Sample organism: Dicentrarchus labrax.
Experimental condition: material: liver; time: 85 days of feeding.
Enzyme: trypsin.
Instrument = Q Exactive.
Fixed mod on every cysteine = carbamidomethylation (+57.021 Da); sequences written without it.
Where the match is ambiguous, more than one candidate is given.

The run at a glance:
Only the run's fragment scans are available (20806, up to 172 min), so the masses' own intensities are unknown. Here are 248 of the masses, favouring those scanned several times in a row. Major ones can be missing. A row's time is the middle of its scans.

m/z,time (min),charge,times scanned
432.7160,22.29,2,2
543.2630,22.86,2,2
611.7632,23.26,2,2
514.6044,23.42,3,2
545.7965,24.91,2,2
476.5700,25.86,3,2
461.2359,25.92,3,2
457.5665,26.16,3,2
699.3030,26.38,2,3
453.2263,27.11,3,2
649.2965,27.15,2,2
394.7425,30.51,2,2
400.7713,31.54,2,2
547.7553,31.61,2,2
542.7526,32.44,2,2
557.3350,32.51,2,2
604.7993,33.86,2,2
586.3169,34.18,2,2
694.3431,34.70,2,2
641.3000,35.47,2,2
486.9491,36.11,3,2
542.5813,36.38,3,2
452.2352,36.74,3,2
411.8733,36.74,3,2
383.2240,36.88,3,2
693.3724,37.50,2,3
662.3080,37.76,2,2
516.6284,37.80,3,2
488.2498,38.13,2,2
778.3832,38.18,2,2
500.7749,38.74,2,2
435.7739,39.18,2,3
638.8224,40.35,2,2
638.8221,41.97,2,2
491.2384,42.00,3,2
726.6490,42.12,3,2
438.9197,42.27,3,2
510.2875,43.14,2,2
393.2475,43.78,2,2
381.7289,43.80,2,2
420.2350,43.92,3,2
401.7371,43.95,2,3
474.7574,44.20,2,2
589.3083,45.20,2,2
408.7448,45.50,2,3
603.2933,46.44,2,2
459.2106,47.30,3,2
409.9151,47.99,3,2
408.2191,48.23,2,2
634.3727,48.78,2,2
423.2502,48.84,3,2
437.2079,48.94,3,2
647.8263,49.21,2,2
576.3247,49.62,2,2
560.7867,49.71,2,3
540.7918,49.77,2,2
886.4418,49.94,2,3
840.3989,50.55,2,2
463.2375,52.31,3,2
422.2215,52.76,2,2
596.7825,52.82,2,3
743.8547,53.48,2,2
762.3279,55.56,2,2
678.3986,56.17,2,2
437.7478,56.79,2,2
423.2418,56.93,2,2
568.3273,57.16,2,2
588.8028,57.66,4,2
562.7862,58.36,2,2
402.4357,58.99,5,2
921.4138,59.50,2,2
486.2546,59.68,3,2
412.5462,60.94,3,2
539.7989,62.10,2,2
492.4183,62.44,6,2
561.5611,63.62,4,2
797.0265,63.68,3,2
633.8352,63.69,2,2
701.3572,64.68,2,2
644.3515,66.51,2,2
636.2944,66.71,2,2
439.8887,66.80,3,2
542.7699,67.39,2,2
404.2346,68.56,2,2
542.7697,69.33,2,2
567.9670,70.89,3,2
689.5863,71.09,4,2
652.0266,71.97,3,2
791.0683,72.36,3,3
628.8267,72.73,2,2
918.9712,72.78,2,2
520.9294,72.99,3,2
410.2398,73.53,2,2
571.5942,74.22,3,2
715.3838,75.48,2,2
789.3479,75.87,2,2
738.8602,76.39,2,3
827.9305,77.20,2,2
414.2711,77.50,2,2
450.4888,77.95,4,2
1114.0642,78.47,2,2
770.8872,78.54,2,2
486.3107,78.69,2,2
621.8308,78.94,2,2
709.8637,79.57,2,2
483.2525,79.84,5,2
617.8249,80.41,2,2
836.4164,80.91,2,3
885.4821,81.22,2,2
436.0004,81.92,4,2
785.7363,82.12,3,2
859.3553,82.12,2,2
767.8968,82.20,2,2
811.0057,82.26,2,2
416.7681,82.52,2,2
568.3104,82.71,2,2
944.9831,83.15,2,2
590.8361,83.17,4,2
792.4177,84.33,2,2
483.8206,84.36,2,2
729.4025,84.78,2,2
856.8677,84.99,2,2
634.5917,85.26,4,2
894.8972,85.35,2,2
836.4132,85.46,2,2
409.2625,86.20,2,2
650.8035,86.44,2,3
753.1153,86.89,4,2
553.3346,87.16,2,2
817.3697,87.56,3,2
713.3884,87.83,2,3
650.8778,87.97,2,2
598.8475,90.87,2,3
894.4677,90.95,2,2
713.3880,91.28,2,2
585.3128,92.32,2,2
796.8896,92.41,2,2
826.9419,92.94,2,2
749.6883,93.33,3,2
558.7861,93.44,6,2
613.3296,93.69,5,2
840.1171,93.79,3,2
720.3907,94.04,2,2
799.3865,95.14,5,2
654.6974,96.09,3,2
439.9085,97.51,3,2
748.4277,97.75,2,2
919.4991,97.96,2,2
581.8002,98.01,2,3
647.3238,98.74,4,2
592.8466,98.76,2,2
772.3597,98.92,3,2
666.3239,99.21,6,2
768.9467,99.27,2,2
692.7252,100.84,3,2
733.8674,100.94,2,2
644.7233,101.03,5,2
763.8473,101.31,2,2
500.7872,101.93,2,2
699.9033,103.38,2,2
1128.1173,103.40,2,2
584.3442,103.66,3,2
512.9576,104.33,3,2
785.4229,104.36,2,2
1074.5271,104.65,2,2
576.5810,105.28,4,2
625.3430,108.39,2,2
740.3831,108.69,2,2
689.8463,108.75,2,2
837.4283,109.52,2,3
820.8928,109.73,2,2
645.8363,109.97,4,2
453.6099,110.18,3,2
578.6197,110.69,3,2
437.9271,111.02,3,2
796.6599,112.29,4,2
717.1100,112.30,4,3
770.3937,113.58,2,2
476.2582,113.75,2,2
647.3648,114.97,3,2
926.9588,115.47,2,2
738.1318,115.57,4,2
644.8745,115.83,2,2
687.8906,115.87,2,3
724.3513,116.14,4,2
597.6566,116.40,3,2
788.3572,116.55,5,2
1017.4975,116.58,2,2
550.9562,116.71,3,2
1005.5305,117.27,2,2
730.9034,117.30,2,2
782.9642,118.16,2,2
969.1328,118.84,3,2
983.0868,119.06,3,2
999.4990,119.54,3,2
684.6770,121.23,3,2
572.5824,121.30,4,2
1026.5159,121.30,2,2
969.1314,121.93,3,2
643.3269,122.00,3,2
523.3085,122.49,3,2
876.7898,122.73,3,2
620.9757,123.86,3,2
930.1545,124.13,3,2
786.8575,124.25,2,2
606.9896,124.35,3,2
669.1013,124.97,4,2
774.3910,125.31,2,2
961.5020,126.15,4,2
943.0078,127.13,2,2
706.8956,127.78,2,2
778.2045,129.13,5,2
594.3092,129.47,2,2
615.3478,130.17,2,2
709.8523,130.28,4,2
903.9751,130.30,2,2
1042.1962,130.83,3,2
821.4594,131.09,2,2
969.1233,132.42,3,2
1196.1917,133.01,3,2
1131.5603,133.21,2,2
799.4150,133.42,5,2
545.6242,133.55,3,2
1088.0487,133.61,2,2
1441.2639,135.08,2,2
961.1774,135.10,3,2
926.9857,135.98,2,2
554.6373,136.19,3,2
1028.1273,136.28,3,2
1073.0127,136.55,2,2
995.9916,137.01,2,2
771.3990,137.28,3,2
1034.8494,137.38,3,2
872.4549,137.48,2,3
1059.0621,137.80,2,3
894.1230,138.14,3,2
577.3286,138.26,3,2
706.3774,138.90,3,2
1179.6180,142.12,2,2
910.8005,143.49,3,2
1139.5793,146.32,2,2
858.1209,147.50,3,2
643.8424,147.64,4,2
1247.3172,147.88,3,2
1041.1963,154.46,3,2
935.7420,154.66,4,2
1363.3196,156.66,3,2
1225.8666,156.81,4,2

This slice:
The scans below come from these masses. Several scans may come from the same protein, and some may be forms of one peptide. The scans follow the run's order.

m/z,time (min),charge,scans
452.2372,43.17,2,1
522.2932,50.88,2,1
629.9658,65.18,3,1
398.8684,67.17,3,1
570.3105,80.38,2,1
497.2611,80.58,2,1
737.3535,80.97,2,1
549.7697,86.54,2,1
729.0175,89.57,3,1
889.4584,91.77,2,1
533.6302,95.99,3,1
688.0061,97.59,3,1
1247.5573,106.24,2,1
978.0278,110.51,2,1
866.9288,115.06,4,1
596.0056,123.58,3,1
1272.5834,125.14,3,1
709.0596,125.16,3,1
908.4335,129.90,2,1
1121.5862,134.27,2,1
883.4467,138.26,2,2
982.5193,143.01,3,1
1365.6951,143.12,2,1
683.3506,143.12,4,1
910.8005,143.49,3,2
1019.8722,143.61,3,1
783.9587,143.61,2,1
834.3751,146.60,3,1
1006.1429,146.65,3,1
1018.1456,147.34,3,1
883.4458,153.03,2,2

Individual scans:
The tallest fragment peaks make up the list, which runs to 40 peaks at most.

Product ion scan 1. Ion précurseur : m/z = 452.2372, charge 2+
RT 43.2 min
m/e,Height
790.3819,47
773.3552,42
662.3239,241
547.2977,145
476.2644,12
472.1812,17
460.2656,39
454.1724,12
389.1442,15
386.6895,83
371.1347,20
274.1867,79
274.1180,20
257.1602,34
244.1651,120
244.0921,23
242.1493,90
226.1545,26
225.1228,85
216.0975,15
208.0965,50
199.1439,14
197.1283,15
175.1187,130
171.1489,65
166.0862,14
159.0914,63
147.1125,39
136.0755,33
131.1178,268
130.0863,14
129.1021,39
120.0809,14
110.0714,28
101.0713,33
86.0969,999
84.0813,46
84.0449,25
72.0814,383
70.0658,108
Matched peaks: imm(V) (72.0814); imm(Q-NH3) (84.0449); imm(L/I) (86.0969); imm(Q) (101.0713); imm(W) (159.0914); y1 (175.1187); internal-QD-CO (216.0975); b2-NH3 (225.1228); b2 (242.1493); internal-QD (244.0921); y2-NH3 (257.1602); internal-SW (274.1180); y2 (274.1867); internal-DSW-H2O (371.1347); y6-H2O 2+ (386.6895); internal-DSW (389.1442); y3 (460.2656); y4 (547.2977); y5 (662.3239); y6-NH3 (773.3552); y6 (790.3819)
Top hit: LQDSWVR - very high, 99%
Source protein: Dimethylglycine dehydrogenase, mitochondrial (dmgdh, A0A8C4DC00)

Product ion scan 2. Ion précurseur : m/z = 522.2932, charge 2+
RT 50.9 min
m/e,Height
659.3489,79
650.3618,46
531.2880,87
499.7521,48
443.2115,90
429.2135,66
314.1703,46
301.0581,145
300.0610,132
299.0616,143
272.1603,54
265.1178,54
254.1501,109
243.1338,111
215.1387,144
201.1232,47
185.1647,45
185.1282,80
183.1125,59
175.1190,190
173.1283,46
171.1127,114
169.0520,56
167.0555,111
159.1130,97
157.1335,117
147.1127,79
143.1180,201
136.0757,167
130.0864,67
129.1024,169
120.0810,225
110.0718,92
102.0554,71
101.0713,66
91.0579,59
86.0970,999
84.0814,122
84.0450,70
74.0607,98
Matched peaks: imm(Q-NH3) (84.0450); imm(L/I) (86.0970); imm(Q) (101.0713); a2 (173.1283); y1 (175.1190); b2-H2O (183.1125); b2 (201.1232); b3-H2O (254.1501); b3 (272.1603); y5 (531.2880); y6 (659.3489)
Top hit: ISALQAAVDR - high, 90%
Source protein: Conserved oligomeric Golgi complex subunit 5 (cog5, A0A8C4EGZ7)

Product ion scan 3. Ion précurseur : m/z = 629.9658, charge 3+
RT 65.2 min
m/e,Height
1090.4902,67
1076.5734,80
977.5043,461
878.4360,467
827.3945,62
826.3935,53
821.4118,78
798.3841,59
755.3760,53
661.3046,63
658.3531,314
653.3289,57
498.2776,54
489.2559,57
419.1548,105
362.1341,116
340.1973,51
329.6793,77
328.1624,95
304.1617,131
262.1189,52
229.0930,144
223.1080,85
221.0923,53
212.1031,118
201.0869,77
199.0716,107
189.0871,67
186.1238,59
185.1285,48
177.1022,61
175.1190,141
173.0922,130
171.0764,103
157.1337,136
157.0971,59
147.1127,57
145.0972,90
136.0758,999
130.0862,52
Matched peaks: imm(Y) (136.0758); internal-VG (157.0971); y1 (175.1190); a2 (189.0871); b2-H2O (199.0716); internal-YG (221.0923); internal-NN (229.0930); internal-FN (262.1189); y2 (304.1617); internal-NNV (328.1624); y5 2+ (329.6793); b3-H2O (362.1341); b4-H2O (419.1548); y8 2+ (489.2559); y5 (658.3531); y6 (821.4118); y7 (878.4360); y8 (977.5043); y9 (1076.5734)
Top hit: ESYGFNNVVGYPKEER - high, 90%
Source protein: Dimethylglycine dehydrogenase, mitochondrial (dmgdh, A0A8C4DC00)

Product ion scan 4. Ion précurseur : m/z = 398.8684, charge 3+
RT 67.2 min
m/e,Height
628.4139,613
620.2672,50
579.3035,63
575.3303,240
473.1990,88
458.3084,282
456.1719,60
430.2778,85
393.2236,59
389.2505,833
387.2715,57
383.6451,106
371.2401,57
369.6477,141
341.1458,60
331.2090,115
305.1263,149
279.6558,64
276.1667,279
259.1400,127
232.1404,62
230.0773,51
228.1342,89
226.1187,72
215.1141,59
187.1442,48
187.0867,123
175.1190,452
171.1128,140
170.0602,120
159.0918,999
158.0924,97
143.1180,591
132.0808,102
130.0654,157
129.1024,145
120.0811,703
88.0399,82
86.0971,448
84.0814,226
Matched peaks: imm(K-NH3) (84.0814); imm(L/I) (86.0971); a1 (88.0399); imm(F) (120.0811); y1-NH3 (158.0924); imm(W) (159.0918); y1 (175.1190); b2-H2O (226.1187); internal-DN (230.0773); y2-NH3 (259.1400); y2 (276.1667); y4-NH3 2+ (279.6558); b3-H2O (341.1458); y3-H2O (371.2401); y3 (389.2505); b4-NH3 (456.1719); b4 (473.1990); y4 (575.3303); b5 (620.2672)
Top hit: DKDNFWLTR - very high, 99%
Source protein: Actin-related protein 2 (LOC127355490, A0A8P4G9N1)

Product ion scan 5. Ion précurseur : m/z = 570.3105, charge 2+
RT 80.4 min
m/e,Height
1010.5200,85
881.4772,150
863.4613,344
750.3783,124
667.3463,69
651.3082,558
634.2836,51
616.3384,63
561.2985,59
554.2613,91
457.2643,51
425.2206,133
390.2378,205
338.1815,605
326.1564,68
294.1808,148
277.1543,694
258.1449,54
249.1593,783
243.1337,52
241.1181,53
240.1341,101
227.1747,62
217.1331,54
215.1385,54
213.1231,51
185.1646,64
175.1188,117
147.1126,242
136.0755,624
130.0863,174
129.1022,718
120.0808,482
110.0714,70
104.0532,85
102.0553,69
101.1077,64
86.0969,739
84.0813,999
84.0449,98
Matched peaks: imm(L/I) (86.0969); imm(Y) (136.0755); y1 (175.1188); internal-IL (227.1747); a2 (249.1593); b2 (277.1543); y5 2+ (326.1564); y2 (338.1815); b3 (390.2378); y4 (554.2613); p-H2O 2+ (561.2985); y5-NH3 (634.2836); y5 (651.3082); y6 (750.3783); y7 (863.4613)
Top hit: YILVPTDYR - high, 95%
Source protein: RING-type E3 ubiquitin transferase (mul3, A0A8P4KG36)

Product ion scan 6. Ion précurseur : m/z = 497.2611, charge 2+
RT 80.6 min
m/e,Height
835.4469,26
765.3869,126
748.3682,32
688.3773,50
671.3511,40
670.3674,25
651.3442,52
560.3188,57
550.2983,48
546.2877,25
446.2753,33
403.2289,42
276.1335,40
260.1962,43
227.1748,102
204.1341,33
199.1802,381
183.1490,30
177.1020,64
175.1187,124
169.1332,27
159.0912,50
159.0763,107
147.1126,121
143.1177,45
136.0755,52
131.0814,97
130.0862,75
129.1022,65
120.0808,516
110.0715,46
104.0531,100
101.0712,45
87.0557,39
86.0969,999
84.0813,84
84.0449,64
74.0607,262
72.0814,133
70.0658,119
Matched peaks: a1 (74.0607); imm(Q-NH3) (84.0449); imm(K-NH3) (84.0813); imm(L/I) (86.0969); imm(N) (87.0557); imm(Q) (101.0712); imm(F) (120.0808); y1-H2O (129.1022); y1-NH3 (130.0862); a2 (131.0814); y1 (147.1126); b2 (159.0763); imm(W) (159.0912); y2 (260.1962); internal-FQ (276.1335); y3 (446.2753); y4 (560.3188); y5-NH3 (671.3511); y5 (688.3773); y6 (835.4469)
Top hit: TGFQNWLK - very high, 99%
Source protein: Transgelin (LOC127364138, A0A8C4NZ18)

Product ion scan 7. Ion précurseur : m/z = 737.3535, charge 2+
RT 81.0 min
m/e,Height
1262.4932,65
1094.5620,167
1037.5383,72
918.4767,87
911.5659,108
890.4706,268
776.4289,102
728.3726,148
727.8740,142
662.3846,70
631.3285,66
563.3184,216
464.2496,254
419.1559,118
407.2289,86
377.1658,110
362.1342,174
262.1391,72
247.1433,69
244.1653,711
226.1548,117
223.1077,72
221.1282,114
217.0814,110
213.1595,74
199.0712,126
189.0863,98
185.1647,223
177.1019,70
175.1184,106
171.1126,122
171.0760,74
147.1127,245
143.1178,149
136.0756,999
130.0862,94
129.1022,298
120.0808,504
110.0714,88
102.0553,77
Compared with scan 3, this peptide measures about 414.18 Da lighter. Moved by the same mass: that scan's y5 to 244.1653 (y2 here), y6 to 407.2289 (y3 here), y7 to 464.2496 (y4 here), y8 to 563.3184 (y5 here), y9 to 662.3846 (y6 here).
Matched peaks: a1 (102.0553); imm(F) (120.0808); y1-H2O (129.1022); y1-NH3 (130.0862); imm(Y) (136.0756); y1 (147.1127); a2 (189.0863); b2-H2O (199.0712); b2 (217.0814); y2-H2O (226.1548); y2 (244.1653); b3-H2O (362.1342); y3 (407.2289); b4-H2O (419.1559); y4 (464.2496); y5 (563.3184); y6 (662.3846); y7 (776.4289); y8 (890.4706); y9 (1037.5383); y10 (1094.5620)
Top hit: ESYGFNNVVGYPK - very high, 99%
Source protein: Dimethylglycine dehydrogenase, mitochondrial (dmgdh, A0A8C4DC00)

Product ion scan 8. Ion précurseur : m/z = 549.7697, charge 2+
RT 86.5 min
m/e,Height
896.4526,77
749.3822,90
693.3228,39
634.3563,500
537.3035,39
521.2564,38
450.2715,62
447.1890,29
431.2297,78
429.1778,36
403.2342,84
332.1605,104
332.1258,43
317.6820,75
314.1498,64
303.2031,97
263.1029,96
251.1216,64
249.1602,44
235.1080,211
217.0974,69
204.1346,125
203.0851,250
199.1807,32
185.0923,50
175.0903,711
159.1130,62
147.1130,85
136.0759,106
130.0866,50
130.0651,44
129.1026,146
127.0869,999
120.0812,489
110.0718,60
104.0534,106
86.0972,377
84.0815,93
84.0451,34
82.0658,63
Matched peaks: imm(E-H2O) (84.0451); imm(K-NH3) (84.0815); imm(M) (104.0534); imm(F) (120.0812); y1-H2O (129.1026); y1-NH3 (130.0866); y1 (147.1130); a2 (175.0903); b2 (203.0851); internal-SVME (447.1890); y7 (749.3822); y8 (896.4526)
Top hit: MAFGSVMEVK - high, 90%
Source protein: Protein transport protein SEC23 (sec23b, A0A8C4IDX6)

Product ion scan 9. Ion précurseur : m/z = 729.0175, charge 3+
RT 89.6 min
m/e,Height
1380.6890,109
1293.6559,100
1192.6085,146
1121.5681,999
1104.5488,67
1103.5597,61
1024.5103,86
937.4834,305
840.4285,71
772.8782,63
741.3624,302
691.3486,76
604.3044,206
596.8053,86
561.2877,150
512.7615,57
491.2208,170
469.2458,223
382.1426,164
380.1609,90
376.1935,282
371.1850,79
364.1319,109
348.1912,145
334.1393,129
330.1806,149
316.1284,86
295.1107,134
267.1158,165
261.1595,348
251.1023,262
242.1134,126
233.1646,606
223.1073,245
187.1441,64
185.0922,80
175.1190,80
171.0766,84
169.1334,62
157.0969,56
Matched peaks: internal-PS-CO (157.0969); y1 (175.1190); internal-PS (185.0922); internal-SY-CO (223.1073); a2 (233.1646); internal-SY (251.1023); b2 (261.1595); internal-YM-CO (267.1158); internal-YM (295.1107); b3-H2O (330.1806); b3 (348.1912); internal-SYM-H2O (364.1319); y6 2+ (371.1850); y3 (376.1935); internal-SYM (382.1426); y8 2+ (469.2458); y4 (491.2208); y9 2+ (512.7615); y10 2+ (561.2877); y11 2+ (596.8053); y5 (604.3044); y6 (741.3624); y7 (840.4285); y8 (937.4834); y9 (1024.5103); y10-H2O (1103.5597); y10-NH3 (1104.5488); y10 (1121.5681); y11 (1192.6085); y12 (1293.6559); y13 (1380.6890)
Top hit: LFSYMYSTAPSPVHIDNSR - very high, 99%
Source protein: Protein-serine/threonine kinase (A0A8C4GUY5)

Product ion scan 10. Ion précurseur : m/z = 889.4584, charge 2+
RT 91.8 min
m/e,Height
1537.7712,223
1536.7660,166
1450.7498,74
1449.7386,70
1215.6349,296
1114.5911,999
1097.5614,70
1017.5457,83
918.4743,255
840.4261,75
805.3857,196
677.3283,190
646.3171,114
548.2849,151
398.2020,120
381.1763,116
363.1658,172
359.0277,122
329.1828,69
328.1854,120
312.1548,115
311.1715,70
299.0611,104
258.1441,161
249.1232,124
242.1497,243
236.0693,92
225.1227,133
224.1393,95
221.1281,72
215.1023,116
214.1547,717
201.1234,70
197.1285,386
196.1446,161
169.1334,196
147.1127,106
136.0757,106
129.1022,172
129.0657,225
Matched peaks: y1-H2O (129.1022); y1 (147.1127); internal-PV-CO (169.1334); internal-PV (197.1285); internal-IS (201.1234); a2 (214.1547); internal-FT-CO (221.1281); b2-H2O (224.1393); b2-NH3 (225.1227); b2 (242.1497); internal-FT (249.1232); y2-NH3 (258.1441); b3-H2O (311.1715); b3-NH3 (312.1548); b3 (329.1828); b4-H2O (398.2020); y4 (548.2849); b6-H2O (646.3171); y5 (677.3283); y6 (805.3857); y7 (918.4743); y8 (1017.5457); y9-NH3 (1097.5614); y9 (1114.5911); y10 (1215.6349); y12 (1449.7386); y12 M+1 (1450.7498); y13 (1536.7660); y13 M+1 (1537.7712)
Top hit: QISSFTPVLQECIQK - very high, 99%
Source protein: VWFA domain-containing protein (A0A8P4KMT6)

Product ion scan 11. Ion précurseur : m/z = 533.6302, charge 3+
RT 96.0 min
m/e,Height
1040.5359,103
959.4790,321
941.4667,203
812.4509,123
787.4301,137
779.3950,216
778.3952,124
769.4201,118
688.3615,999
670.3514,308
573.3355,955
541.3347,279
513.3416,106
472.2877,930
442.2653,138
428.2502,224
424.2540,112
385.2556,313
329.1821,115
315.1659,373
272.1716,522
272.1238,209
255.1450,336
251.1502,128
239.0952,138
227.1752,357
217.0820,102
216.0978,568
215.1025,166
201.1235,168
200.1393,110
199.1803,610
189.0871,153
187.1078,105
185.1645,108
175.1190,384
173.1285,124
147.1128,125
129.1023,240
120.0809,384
Matched peaks: internal-LS-CO (173.1285); y1 (175.1190); internal-DV-CO (187.1078); internal-TS (189.0871); a2 (199.1803); internal-LS (201.1235); internal-DV (215.1025); internal-SQ (216.0978); internal-DT (217.0820); b2 (227.1752); y2-NH3 (255.1450); internal-VGD (272.1238); y2 (272.1716); internal-SQV (315.1659); internal-LSQ (329.1821); y3 (385.2556); b4-H2O (424.2540); internal-LSQV (428.2502); b4 (442.2653); y4 (472.2877); a5 (513.3416); b5 (541.3347); y5 (573.3355); y6-H2O (670.3514); y6 (688.3615); y7-H2O (769.4201); y7 (787.4301); b8 (812.4509); y9-H2O (941.4667); y9 (959.4790); y10-H2O (1040.5359)
Top hit: ILSQVVGDVDTSLPR - very high, 99%
Source protein: 116 kDa U5 small nuclear ribonucleoprotein component (eftud2, A0A8C4NSU7)

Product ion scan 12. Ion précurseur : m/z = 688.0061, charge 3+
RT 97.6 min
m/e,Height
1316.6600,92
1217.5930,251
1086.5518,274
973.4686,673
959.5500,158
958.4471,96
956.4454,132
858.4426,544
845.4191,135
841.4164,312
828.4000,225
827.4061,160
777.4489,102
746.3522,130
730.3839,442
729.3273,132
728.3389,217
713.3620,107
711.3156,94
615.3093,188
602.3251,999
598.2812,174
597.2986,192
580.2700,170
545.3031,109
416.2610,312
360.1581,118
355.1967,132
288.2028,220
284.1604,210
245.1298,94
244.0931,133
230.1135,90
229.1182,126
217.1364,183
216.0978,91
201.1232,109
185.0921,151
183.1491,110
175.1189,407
Matched peaks: y1 (175.1189); internal-LD-CO (201.1232); internal-NT (216.0978); internal-ML-CO (217.1364); internal-LD (229.1182); b2 (230.1135); internal-DQ (244.0931); internal-ML (245.1298); y2 (288.2028); internal-MLD (360.1581); y3 (416.2610); y4 (545.3031); b6-H2O (597.2986); b6-NH3 (598.2812); y5 (602.3251); b6 (615.3093); y6-NH3 (713.3620); b7-H2O (728.3389); b7-NH3 (729.3273); y6 (730.3839); b7 (746.3522); b8-H2O (827.4061); y7-NH3 (841.4164); b8 (845.4191); y7 (858.4426); y8-NH3 (956.4454); b9-H2O (958.4471); y8 (973.4686); y9 (1086.5518); y10 (1217.5930); y11 (1316.6600)
Top hit: QTGINTMVMLDQQGEQLR - very high, 99%
Source protein: Synaptosomal-associated protein (LOC127361537, A0A8C4D8T7)

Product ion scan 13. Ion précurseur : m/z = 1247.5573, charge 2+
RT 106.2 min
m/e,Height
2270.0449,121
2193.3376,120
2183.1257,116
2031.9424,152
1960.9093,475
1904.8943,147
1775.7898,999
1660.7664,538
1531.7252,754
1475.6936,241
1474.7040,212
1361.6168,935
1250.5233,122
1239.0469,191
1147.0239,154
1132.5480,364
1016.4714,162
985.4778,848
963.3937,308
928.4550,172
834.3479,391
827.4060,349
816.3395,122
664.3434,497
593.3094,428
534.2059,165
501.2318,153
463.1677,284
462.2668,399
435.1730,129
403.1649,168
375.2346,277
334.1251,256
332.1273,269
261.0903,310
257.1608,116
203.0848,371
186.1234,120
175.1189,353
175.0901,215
Matched peaks: a2 (175.0901); y1 (175.1189); internal-GK (186.1234); b2 (203.0848); internal-AGK (257.1608); internal-ME (261.0903); internal-MEA (332.1273); b3 (334.1251); y3 (375.2346); a4 (435.1730); y4 (462.2668); b4 (463.1677); b5 (534.2059); y5 (593.3094); y6 (664.3434); b8-H2O (816.3395); y7 (827.4060); b8 (834.3479); y8 (928.4550); b9 (963.3937); y9 (985.4778); y19 2+ (1016.4714); y10 (1132.5480); p-NH3 2+ (1239.0469); y12 (1361.6168); y13 (1474.7040); y14 (1531.7252); y15 (1660.7664); y16 (1775.7898); y18 (1960.9093); y19 (2031.9424)
Top hit: AMMEAGKDEGIDNFGTYAMSSLR - very high, 99%
Source protein: Dimethylglycine dehydrogenase, mitochondrial (dmgdh, A0A8C4DC00)

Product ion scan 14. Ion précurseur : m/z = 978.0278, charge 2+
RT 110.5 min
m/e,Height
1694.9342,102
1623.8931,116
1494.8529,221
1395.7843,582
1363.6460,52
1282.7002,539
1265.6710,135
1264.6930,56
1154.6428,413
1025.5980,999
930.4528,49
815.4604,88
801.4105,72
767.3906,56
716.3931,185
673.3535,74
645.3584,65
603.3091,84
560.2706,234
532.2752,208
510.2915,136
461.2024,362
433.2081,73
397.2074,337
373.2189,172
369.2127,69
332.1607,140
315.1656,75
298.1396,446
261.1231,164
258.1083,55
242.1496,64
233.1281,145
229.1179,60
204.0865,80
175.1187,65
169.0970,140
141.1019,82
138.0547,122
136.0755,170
Matched peaks: imm(Y) (136.0755); internal-PA-CO (141.1019); internal-PA (169.0970); y1 (175.1187); internal-EV (229.1179); a2 (233.1281); internal-IQ (242.1496); internal-QE (258.1083); b2 (261.1231); internal-PAE (298.1396); b3 (332.1607); y3 (373.2189); internal-PAEV (397.2074); a4 (433.2081); b4 (461.2024); internal-PAEVI (510.2915); a5 (532.2752); b5 (560.2706); y5 (603.3091); a6 (645.3584); b6 (673.3535); y6 (716.3931); b7 (801.4105); y7 (815.4604); b8 (930.4528); y9 (1025.5980); y10 (1154.6428); y11-H2O (1264.6930); y11-NH3 (1265.6710); y11 (1282.7002); y12 (1395.7843); y13 (1494.8529); y14 (1623.8931); y15 (1694.9342)
Top hit: YPAEVIQEPLVLTEPTR - very high, 99%
Source protein: Dimethylglycine dehydrogenase, mitochondrial (dmgdh, A0A8C4DC00)

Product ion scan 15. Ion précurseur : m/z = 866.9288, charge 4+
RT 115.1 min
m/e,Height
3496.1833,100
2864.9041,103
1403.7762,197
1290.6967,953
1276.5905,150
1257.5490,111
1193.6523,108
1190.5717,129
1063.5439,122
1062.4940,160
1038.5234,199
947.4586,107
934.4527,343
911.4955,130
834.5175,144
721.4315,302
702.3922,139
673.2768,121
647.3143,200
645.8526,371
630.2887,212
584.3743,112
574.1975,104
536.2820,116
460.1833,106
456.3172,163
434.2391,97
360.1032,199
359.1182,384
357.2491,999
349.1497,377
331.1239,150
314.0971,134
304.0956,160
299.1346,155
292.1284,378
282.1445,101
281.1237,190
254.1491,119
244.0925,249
Matched peaks: no assignments
Top hit: no confident match

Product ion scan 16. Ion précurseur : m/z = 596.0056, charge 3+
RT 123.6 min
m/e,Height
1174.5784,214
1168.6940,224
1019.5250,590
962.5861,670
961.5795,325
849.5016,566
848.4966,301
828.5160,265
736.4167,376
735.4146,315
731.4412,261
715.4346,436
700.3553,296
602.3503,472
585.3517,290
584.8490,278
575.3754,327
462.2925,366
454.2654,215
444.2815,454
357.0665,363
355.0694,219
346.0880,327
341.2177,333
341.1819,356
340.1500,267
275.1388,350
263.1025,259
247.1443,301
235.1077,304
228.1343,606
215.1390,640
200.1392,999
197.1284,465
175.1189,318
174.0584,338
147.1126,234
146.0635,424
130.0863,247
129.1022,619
Matched peaks: y1-H2O (129.1022); y1-NH3 (130.0863); y1 (147.1126); a2 (215.1390); b3-H2O (340.1500); internal-PDK (341.1819); y4 (444.2815); internal-LPDK (454.2654); y11 2+ (584.8490); y11 2+ M+1 (585.3517); y6 (602.3503); y7 (715.4346); y8 (828.5160); y11 (1168.6940)
Top hit: EIDFLPDKLLGTPSLK - high, 90%
Source protein: Protein-serine/threonine kinase (A0A8C4GUY5)
Further peaks fit a co-eluting peptide: NIILAFAGTLR [z=2] - y1 (175.1189); b2 (228.1343); b3 (341.2177); y7 (735.4146); y8 (848.4966); y9 (961.5795)

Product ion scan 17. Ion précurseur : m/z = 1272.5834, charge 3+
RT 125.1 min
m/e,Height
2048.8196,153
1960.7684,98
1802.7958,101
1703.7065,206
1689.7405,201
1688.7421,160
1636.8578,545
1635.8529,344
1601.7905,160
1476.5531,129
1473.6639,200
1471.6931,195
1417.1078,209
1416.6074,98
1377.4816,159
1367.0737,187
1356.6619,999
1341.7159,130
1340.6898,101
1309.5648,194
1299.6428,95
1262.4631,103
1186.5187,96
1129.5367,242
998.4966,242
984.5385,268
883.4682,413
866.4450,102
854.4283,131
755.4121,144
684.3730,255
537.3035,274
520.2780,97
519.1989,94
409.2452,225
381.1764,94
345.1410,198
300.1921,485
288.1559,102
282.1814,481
Matched peaks: b3-H2O (282.1814); internal-SLS (288.1559); b3 (300.1921); internal-SEQ (345.1410); y3 (409.2452); internal-DCSR (519.1989); y4-NH3 (520.2780); y4 (537.3035); y5 (684.3730); y6 (755.4121); b8-NH3 (854.4283); y7-NH3 (866.4450); y7 (883.4682); b9 (984.5385); y8 (998.4966); y9 (1129.5367); y11 (1299.6428); y23 2+ (1309.5648); y12 (1356.6619); y24 2+ (1367.0737); y25 2+ (1416.6074); y25 2+ M+1 (1417.1078); y13 (1471.6931); b14 (1601.7905); y15 (1688.7421); y15 M+1 (1689.7405)
Top hit: LVSLSEQNLVDCSRPEGNEGCN[Deamidated]GGLMDQAFQYVK - high, 90%
Source protein: Cathepsin La (A0A8C4NVS4)

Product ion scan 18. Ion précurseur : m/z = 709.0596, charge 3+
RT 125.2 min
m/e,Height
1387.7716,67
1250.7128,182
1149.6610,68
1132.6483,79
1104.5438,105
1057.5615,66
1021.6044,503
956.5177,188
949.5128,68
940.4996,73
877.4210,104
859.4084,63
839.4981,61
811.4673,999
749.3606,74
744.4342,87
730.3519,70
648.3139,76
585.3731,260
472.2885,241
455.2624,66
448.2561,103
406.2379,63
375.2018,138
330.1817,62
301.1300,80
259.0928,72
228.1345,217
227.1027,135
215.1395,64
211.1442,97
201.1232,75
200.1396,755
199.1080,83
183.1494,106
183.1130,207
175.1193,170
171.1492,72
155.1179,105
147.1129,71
Matched peaks: y1 (175.1193); internal-SL-H2O (183.1130); internal-PL-CO (183.1494); internal-PE-CO (199.1080); a2 (200.1396); internal-SL (201.1232); internal-PL (211.1442); internal-PE (227.1027); b2 (228.1345); internal-YH (301.1300); b3 (375.2018); y7 2+ (406.2379); y4-NH3 (455.2624); y4 (472.2885); y5 (585.3731); y7 (811.4673); y16-H2O 2+ (940.4996); y16 2+ (949.5128); y9 (1021.6044); b9 (1104.5438); y10 (1149.6610); y11 (1250.7128); y12 (1387.7716)
Top hit: NLFSLYHTQPLPELPSLR - high, 90%

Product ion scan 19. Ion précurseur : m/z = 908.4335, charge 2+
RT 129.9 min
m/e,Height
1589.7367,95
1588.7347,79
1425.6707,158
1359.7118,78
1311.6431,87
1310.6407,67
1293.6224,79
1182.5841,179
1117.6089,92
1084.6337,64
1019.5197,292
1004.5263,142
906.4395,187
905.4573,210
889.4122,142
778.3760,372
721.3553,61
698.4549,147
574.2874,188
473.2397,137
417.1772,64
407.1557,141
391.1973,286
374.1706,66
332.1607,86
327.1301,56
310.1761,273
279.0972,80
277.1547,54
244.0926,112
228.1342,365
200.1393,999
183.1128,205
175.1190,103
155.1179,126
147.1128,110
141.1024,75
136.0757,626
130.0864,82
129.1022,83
Matched peaks: y1-H2O (129.1022); y1-NH3 (130.0864); imm(Y) (136.0757); y1 (147.1128); a2 (200.1393); b2 (228.1342); internal-DQ (244.0926); internal-LY (277.1547); internal-YD (279.0972); y2 (310.1761); b3-NH3 (374.1706); b3 (391.1973); internal-YDQ (407.1557); y3 (473.2397); y4 (574.2874); y5 (721.3553); y6 (778.3760); y7-NH3 (889.4122); y7 (906.4395); y8 (1019.5197); y9 (1182.5841); y10-NH3 (1293.6224); y10 (1310.6407); y10 M+1 (1311.6431); y11 (1425.6707); y12 (1588.7347); y12 M+1 (1589.7367)
Top hit: NLYDQYLQGFTYYK - very high, 99%
Source protein: ATP-binding cassette sub-family D member 3 (abcd3a, A0A8C4HLA8)

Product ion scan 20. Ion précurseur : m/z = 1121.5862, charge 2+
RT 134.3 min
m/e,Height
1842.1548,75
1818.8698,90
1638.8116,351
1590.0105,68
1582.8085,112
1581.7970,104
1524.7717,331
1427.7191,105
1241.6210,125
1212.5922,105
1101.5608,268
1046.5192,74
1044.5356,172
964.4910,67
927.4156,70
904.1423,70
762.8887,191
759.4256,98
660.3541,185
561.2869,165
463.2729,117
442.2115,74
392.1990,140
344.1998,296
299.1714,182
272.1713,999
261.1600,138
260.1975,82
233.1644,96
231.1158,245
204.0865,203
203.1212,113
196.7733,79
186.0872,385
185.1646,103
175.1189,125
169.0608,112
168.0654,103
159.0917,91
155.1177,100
Matched peaks: internal-QG (186.0872); a2 (203.1212); b2 (231.1158); internal-LF-CO (233.1644); y2 (260.1975); internal-LF (261.1600); b3 (344.1998); internal-MLF (392.1990); y5 (561.2869); y6 (660.3541); y7 (759.4256); y15 2+ (762.8887); y10 (1044.5356); y11 (1101.5608); y12-NH3 (1212.5922); y14 (1427.7191); y15 (1524.7717); y16 (1581.7970); b16 (1582.8085); y17 (1638.8116)
Top hit: VMLFIGGPPTQGPGMVVGDELK - very high, 99%
Source protein: Protein transport protein SEC23 (sec23b, A0A8C4IDX6)

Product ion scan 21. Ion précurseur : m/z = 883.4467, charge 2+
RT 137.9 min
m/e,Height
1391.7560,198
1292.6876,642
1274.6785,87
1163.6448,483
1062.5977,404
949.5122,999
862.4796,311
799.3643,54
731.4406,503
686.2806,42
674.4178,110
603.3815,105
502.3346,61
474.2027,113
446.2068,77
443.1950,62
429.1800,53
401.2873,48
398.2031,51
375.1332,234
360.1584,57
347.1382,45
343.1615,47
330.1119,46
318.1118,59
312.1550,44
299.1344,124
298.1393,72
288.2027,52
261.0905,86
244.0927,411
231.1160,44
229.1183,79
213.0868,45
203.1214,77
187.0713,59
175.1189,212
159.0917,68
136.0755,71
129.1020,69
Matched peaks: no assignments
Top hit: unknown

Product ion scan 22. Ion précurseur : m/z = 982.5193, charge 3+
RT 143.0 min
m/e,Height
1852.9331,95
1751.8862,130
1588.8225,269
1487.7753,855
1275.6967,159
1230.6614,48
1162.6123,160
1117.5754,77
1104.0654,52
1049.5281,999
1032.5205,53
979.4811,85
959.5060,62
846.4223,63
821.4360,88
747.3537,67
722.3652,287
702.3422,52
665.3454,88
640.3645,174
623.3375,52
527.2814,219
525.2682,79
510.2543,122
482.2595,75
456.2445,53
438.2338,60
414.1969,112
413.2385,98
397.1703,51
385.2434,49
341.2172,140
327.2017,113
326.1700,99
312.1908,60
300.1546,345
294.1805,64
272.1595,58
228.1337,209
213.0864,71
Matched peaks: internal-PD (213.0864); internal-IN (228.1337); a3 (272.1595); internal-PIT-H2O (294.1805); b3 (300.1546); internal-PIT (312.1908); internal-PDL (326.1700); internal-NIV (327.2017); internal-IIN (341.2172); a4 (385.2434); b4 (413.2385); internal-DIIN (456.2445); b5-NH3 (510.2543); y10 2+ (525.2682); b5 (527.2814); b6-NH3 (623.3375); b6 (640.3645); y6 (665.3454); y7 (722.3652); y8 (821.4360); y10 (1049.5281); y21 2+ (1104.0654); y11 (1162.6123); y12 (1275.6967); y14 (1487.7753); y15 (1588.8225); y16 (1751.8862); y17 (1852.9331)
Top hit: ADIINIVSGPITYTPDLLPMVGPHQGAR - very high, 99%
Source protein: Dimethylglycine dehydrogenase, mitochondrial (dmgdh, A0A8C4DC00)

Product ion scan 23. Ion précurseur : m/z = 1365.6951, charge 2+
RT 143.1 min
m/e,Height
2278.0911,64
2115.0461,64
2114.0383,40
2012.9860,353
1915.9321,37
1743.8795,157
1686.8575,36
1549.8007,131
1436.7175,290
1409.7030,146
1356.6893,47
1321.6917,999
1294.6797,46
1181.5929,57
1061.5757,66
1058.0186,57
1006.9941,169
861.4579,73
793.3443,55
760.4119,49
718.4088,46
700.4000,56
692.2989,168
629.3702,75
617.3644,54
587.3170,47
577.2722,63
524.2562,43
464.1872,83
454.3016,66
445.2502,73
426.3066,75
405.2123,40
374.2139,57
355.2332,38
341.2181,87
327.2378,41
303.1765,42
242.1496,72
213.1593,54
Matched peaks: b2 (213.1593); internal-LAG (242.1496); y3 (303.1765); b4 (341.2181); internal-LAGL (355.2332); y4 (374.2139); internal-AGLY (405.2123); a5 (426.3066); y5 (445.2502); b5 (454.3016); internal-PGDGH (464.1872); internal-PGDGHI (577.2722); b6 (617.3644); y7 (629.3702); b7-H2O (700.4000); b7 (718.4088); y8 (760.4119); y9 (861.4579); y20 2+ (1006.9941); y11 (1061.5757); b12 (1181.5929); b13 (1294.6797); y13 (1321.6917); p-H2O 2+ (1356.6893); b14 (1409.7030); y14 (1436.7175); y15 (1549.8007); y16 (1686.8575); y17 (1743.8795); y19 (1915.9321); y20 (2012.9860); y21 (2114.0383); y21 M+1 (2115.0461)
Top hit: VLAGLYTPGDGHIDPYSLTMALAAGAR - very high, 99%
Source protein: Dimethylglycine dehydrogenase, mitochondrial (dmgdh, A0A8C4DC00)

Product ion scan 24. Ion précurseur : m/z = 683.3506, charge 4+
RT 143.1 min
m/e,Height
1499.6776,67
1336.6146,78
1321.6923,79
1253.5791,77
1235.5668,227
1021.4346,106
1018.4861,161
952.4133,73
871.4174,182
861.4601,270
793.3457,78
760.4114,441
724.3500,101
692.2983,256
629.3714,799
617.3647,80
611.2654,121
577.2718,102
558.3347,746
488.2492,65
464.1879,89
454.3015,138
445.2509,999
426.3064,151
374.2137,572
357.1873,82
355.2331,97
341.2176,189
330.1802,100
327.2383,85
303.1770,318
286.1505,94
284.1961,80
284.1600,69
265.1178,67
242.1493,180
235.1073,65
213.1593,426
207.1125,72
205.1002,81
Same neutral mass as scan 23, in a different charge state and at about the same time. Recurring here: scan 23's b6, y3, y4, y5, y7, y8, y9 and y13.
Matched peaks: b2 (213.1593); internal-LAG (242.1493); internal-YT (265.1178); b3 (284.1961); y3-NH3 (286.1505); y3 (303.1770); b4 (341.2176); internal-LAGL (355.2331); y4-NH3 (357.1873); y4 (374.2137); a5 (426.3064); y5 (445.2509); b5 (454.3015); internal-PGDGH (464.1879); y6 (558.3347); internal-PGDGHI (577.2718); b6 (617.3647); y7 (629.3714); y8 (760.4114); y9 (861.4601); y13 (1321.6923)
Top hit: VLAGLYTPGDGHIDPYSLTMALAAGAR - very high, 99%
Source protein: Dimethylglycine dehydrogenase, mitochondrial (dmgdh, A0A8C4DC00)

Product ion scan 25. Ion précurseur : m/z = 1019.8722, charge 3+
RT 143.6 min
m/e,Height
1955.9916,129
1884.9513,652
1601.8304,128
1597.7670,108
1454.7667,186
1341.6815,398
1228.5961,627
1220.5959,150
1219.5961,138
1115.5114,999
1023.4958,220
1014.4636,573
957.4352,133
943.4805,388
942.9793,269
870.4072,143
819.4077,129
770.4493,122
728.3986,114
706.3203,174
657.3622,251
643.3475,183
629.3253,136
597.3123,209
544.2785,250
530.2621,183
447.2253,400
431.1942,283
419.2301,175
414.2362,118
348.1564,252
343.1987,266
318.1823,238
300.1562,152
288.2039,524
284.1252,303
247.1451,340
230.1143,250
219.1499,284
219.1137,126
Matched peaks: internal-FA (219.1137); a2 (219.1499); internal-TQ (230.1143); b2 (247.1451); internal-PGE (284.1252); y2 (288.2039); internal-AEV (300.1562); b3 (318.1823); internal-ITQ (343.1987); internal-FAE (348.1564); internal-TQLA (414.2362); a4 (419.2301); internal-PGEF (431.1942); b4 (447.2253); internal-PGEFL (544.2785); y5 (597.3123); b6-H2O (629.3253); internal-PGEFLL (657.3622); y8 (870.4072); y18 2+ (942.9793); y18 2+ M+1 (943.4805); y9 (957.4352); y10 (1014.4636); y11 (1115.5114); y12 (1228.5961); y13 (1341.6815); y14 (1454.7667); y15 (1601.8304); y18 (1884.9513); y19 (1955.9916)
Top hit: VFAEVTITQLAPGEFLLITGSGSEGHDLR - very high, 99%
Source protein: Dimethylglycine dehydrogenase, mitochondrial (dmgdh, A0A8C4DC00)

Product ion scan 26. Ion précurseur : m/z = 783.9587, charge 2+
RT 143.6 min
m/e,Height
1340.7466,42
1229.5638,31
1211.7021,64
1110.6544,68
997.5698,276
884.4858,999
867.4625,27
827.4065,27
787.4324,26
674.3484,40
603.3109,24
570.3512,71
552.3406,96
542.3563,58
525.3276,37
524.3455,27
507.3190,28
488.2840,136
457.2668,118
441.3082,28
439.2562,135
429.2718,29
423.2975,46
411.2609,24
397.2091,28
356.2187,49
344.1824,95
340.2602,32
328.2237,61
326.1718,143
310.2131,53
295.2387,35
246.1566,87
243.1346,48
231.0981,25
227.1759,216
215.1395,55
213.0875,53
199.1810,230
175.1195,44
Matched peaks: no assignments
Top hit: unidentified

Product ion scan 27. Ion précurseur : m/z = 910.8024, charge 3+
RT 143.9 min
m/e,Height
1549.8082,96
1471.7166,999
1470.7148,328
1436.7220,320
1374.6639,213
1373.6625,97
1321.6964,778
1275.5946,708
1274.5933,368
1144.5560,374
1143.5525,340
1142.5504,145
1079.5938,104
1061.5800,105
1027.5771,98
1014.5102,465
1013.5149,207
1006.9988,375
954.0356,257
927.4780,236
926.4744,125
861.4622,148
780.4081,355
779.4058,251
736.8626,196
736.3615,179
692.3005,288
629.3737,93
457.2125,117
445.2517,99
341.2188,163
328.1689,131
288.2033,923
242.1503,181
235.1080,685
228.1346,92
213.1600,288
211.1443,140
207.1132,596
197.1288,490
The same neutral mass as scan 23, in a different charge state. The peaks in common include that scan's y5, y7, y9, y11, y13, y14, y15 and y20 2+.
Matched peaks: b2 (213.1600); internal-LAG (242.1503); b4 (341.2188); y5 (445.2517); y7 (629.3737); y9 (861.4622); b18-H2O 2+ (926.4744); y20 2+ (1006.9988); y11 (1061.5800); y13 (1321.6964); y14 (1436.7220); y15 (1549.8082)
Top hit: VLAGLYTPGDGHIDPYSLTMALAAGAR - high, 90%
Source protein: Dimethylglycine dehydrogenase, mitochondrial (dmgdh, A0A8C4DC00)

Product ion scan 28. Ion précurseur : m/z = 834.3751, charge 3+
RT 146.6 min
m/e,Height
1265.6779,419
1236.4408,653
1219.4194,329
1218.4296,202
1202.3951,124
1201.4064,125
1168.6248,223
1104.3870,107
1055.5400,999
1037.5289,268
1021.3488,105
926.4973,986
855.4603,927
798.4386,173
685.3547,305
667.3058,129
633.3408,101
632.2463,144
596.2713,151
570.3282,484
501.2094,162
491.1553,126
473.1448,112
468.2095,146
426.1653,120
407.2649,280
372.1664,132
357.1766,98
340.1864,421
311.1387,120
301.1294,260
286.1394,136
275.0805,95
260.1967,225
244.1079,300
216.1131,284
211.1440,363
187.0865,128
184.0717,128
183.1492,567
Matched peaks: internal-PL-CO (183.1492); internal-PL (211.1440); a2 (216.1131); b2 (244.1079); y2 (260.1967); internal-NC (275.0805); internal-GLD (286.1394); b3 (301.1294); internal-YF (311.1387); internal-PLE (340.1864); internal-AGLD (357.1766); b4 (372.1664); y3 (407.2649); internal-DYF (426.1653); internal-NCDT (491.1553); b5 (501.2094); y4 (570.3282); b6 (632.2463); y11 2+ (633.3408); y5 (685.3547); y6 (798.4386); y7 (855.4603); y8 (926.4973); b9 (1021.3488); y9-H2O (1037.5289); y9 (1055.5400); b10-H2O (1104.3870); y10 (1168.6248); b11-H2O (1218.4296); b11-NH3 (1219.4194); b11 (1236.4408); y11 (1265.6779)
Top hit: GWGAEMNCDTNPLEAGLDYFIK - very high, 99%
Source protein: Dimethylglycine dehydrogenase, mitochondrial (dmgdh, A0A8C4DC00)

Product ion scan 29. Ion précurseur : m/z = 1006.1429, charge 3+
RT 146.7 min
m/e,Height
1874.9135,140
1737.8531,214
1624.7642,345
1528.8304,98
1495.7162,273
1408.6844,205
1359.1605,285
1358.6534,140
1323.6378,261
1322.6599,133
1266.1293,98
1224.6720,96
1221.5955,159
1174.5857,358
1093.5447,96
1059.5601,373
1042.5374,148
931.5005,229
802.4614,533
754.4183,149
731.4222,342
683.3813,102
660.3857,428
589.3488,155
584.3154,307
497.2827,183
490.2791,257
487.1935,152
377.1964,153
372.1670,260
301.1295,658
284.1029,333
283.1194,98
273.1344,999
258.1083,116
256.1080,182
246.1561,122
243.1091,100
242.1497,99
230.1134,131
Matched peaks: internal-QE-CO (230.1134); internal-QI (242.1497); y2 (246.1561); internal-QE (258.1083); a2 (273.1344); b2-H2O (283.1194); b2-NH3 (284.1029); b2 (301.1295); b3 (372.1670); y3 (377.1964); b4 (487.1935); y4 (490.2791); y5 (589.3488); y6 (660.3857); y7 (731.4222); y8 (802.4614); y9 (931.5005); y10-NH3 (1042.5374); y10 (1059.5601); y11 (1174.5857); y22-NH3 2+ (1221.5955); y25 2+ (1358.6534); y25 2+ M+1 (1359.1605); y13 (1408.6844); y14 (1495.7162); y15 (1624.7642); y16 (1737.8531); y17 (1874.9135)
Top hit: NWADAQSQIQHIESSFDQEAAAVLMAR - very high, 99%
Source protein: Protein transport protein SEC23 (sec23b, A0A8C4IDX6)

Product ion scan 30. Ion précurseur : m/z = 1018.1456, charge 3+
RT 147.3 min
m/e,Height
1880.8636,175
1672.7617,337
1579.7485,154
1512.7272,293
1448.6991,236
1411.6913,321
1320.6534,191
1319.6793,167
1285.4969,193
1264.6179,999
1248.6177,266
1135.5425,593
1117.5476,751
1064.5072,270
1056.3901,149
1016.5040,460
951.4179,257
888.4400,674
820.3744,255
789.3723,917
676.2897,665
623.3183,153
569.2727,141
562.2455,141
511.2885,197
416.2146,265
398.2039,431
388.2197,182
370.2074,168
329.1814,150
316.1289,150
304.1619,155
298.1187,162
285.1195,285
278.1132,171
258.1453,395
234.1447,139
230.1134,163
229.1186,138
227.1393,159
Matched peaks: internal-SGL (258.1453); b4-H2O (285.1195); internal-ASGL (329.1814); a5 (388.2197); b5-H2O (398.2039); b5 (416.2146); b6-H2O (511.2885); y4 (569.2727); y6 (820.3744); y7 (951.4179); y8 (1064.5072); y9 (1135.5425); y10 (1248.6177); y11 (1319.6793); y12 (1448.6991); y13 (1579.7485)
Top hit: SASGLLEWESINDAMEALALMNHYQMK - high, 90%
Source protein: RRM domain-containing protein (LOC127362630, A0A8C4HIL3)

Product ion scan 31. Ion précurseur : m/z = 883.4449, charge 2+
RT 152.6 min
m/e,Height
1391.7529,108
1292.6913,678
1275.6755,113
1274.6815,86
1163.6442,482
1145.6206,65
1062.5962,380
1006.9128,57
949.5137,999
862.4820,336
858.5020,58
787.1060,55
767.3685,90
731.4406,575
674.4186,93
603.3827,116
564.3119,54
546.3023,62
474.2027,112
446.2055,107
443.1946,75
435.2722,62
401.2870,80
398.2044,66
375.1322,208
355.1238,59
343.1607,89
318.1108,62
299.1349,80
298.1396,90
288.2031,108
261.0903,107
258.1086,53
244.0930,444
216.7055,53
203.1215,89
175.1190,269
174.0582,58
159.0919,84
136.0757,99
Matched peaks: no assignments
Top hit: unknown

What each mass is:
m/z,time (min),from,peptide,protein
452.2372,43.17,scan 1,LQDSWVR,dmgdh
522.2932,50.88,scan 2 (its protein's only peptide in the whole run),ISALQAAVDR,cog5 (rests on one peptide)
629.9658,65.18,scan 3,ESYGFNNVVGYPKEER,dmgdh
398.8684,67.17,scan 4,DKDNFWLTR,Actin-related protein 2 (A0A8P4G9N1)
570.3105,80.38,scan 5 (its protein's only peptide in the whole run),YILVPTDYR,mul3 (rests on one peptide)
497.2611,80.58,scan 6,TGFQNWLK,Transgelin (A0A8C4NZ18)
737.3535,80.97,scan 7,ESYGFNNVVGYPK,dmgdh
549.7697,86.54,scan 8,MAFGSVMEVK,sec23b
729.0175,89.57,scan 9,LFSYMYSTAPSPVHIDNSR,Protein-serine/threonine kinase (A0A8C4GUY5)
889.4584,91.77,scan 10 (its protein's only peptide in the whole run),QISSFTPVLQECIQK,VWFA domain-containing protein (A0A8P4KMT6) (rests on one peptide)
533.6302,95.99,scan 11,ILSQVVGDVDTSLPR,eftud2
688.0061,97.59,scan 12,QTGINTMVMLDQQGEQLR,Synaptosomal-associated protein (A0A8C4D8T7)
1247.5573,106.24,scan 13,AMMEAGKDEGIDNFGTYAMSSLR,dmgdh
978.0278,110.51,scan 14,YPAEVIQEPLVLTEPTR,dmgdh
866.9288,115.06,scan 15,unknown,-
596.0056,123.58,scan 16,EIDFLPDKLLGTPSLK,Protein-serine/threonine kinase (A0A8C4GUY5)
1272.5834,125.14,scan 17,LVSLSEQNLVDCSRPEGNEGCN[Deamidated]GGLMDQAFQYVK,Cathepsin La (A0A8C4NVS4)
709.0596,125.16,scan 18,NLFSLYHTQPLPELPSLR,-
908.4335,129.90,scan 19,NLYDQYLQGFTYYK,abcd3a
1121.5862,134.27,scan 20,VMLFIGGPPTQGPGMVVGDELK,sec23b
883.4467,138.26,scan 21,unknown,-
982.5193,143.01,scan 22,ADIINIVSGPITYTPDLLPMVGPHQGAR,dmgdh
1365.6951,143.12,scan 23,VLAGLYTPGDGHIDPYSLTMALAAGAR,dmgdh
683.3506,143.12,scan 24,VLAGLYTPGDGHIDPYSLTMALAAGAR,dmgdh
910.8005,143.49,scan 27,VLAGLYTPGDGHIDPYSLTMALAAGAR,dmgdh
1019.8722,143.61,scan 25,VFAEVTITQLAPGEFLLITGSGSEGHDLR,dmgdh
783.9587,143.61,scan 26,unknown,-
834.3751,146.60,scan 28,GWGAEMNCDTNPLEAGLDYFIK,dmgdh
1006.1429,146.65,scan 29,NWADAQSQIQHIESSFDQEAAAVLMAR,sec23b
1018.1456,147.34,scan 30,SASGLLEWESINDAMEALALMNHYQMK,RRM domain-containing protein (A0A8C4HIL3)
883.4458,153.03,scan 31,unknown,-

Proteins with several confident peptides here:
- Scans 1, 3, 7, 13, 14, 22, 23, 24, 25, 27 and 28: 9 peptides of Dimethylglycine dehydrogenase, mitochondrial (dmgdh, A0A8C4DC00). These scans cover residues 186-212, 325-331, 367-394, 452-467, 582-610, 702-724, 731-752 and 843-859 of its 870 residues.
- Scans 8, 20 and 29: 3 peptides of Protein transport protein SEC23 (sec23b, A0A8C4IDX6). These scans cover residues 287-308, 401-410 and 503-529 of its 766 residues.
- Scans 9 and 16: 2 peptides of Protein-serine/threonine kinase (A0A8C4GUY5). These scans cover residues 86-101 and 315-333 of its 422 residues.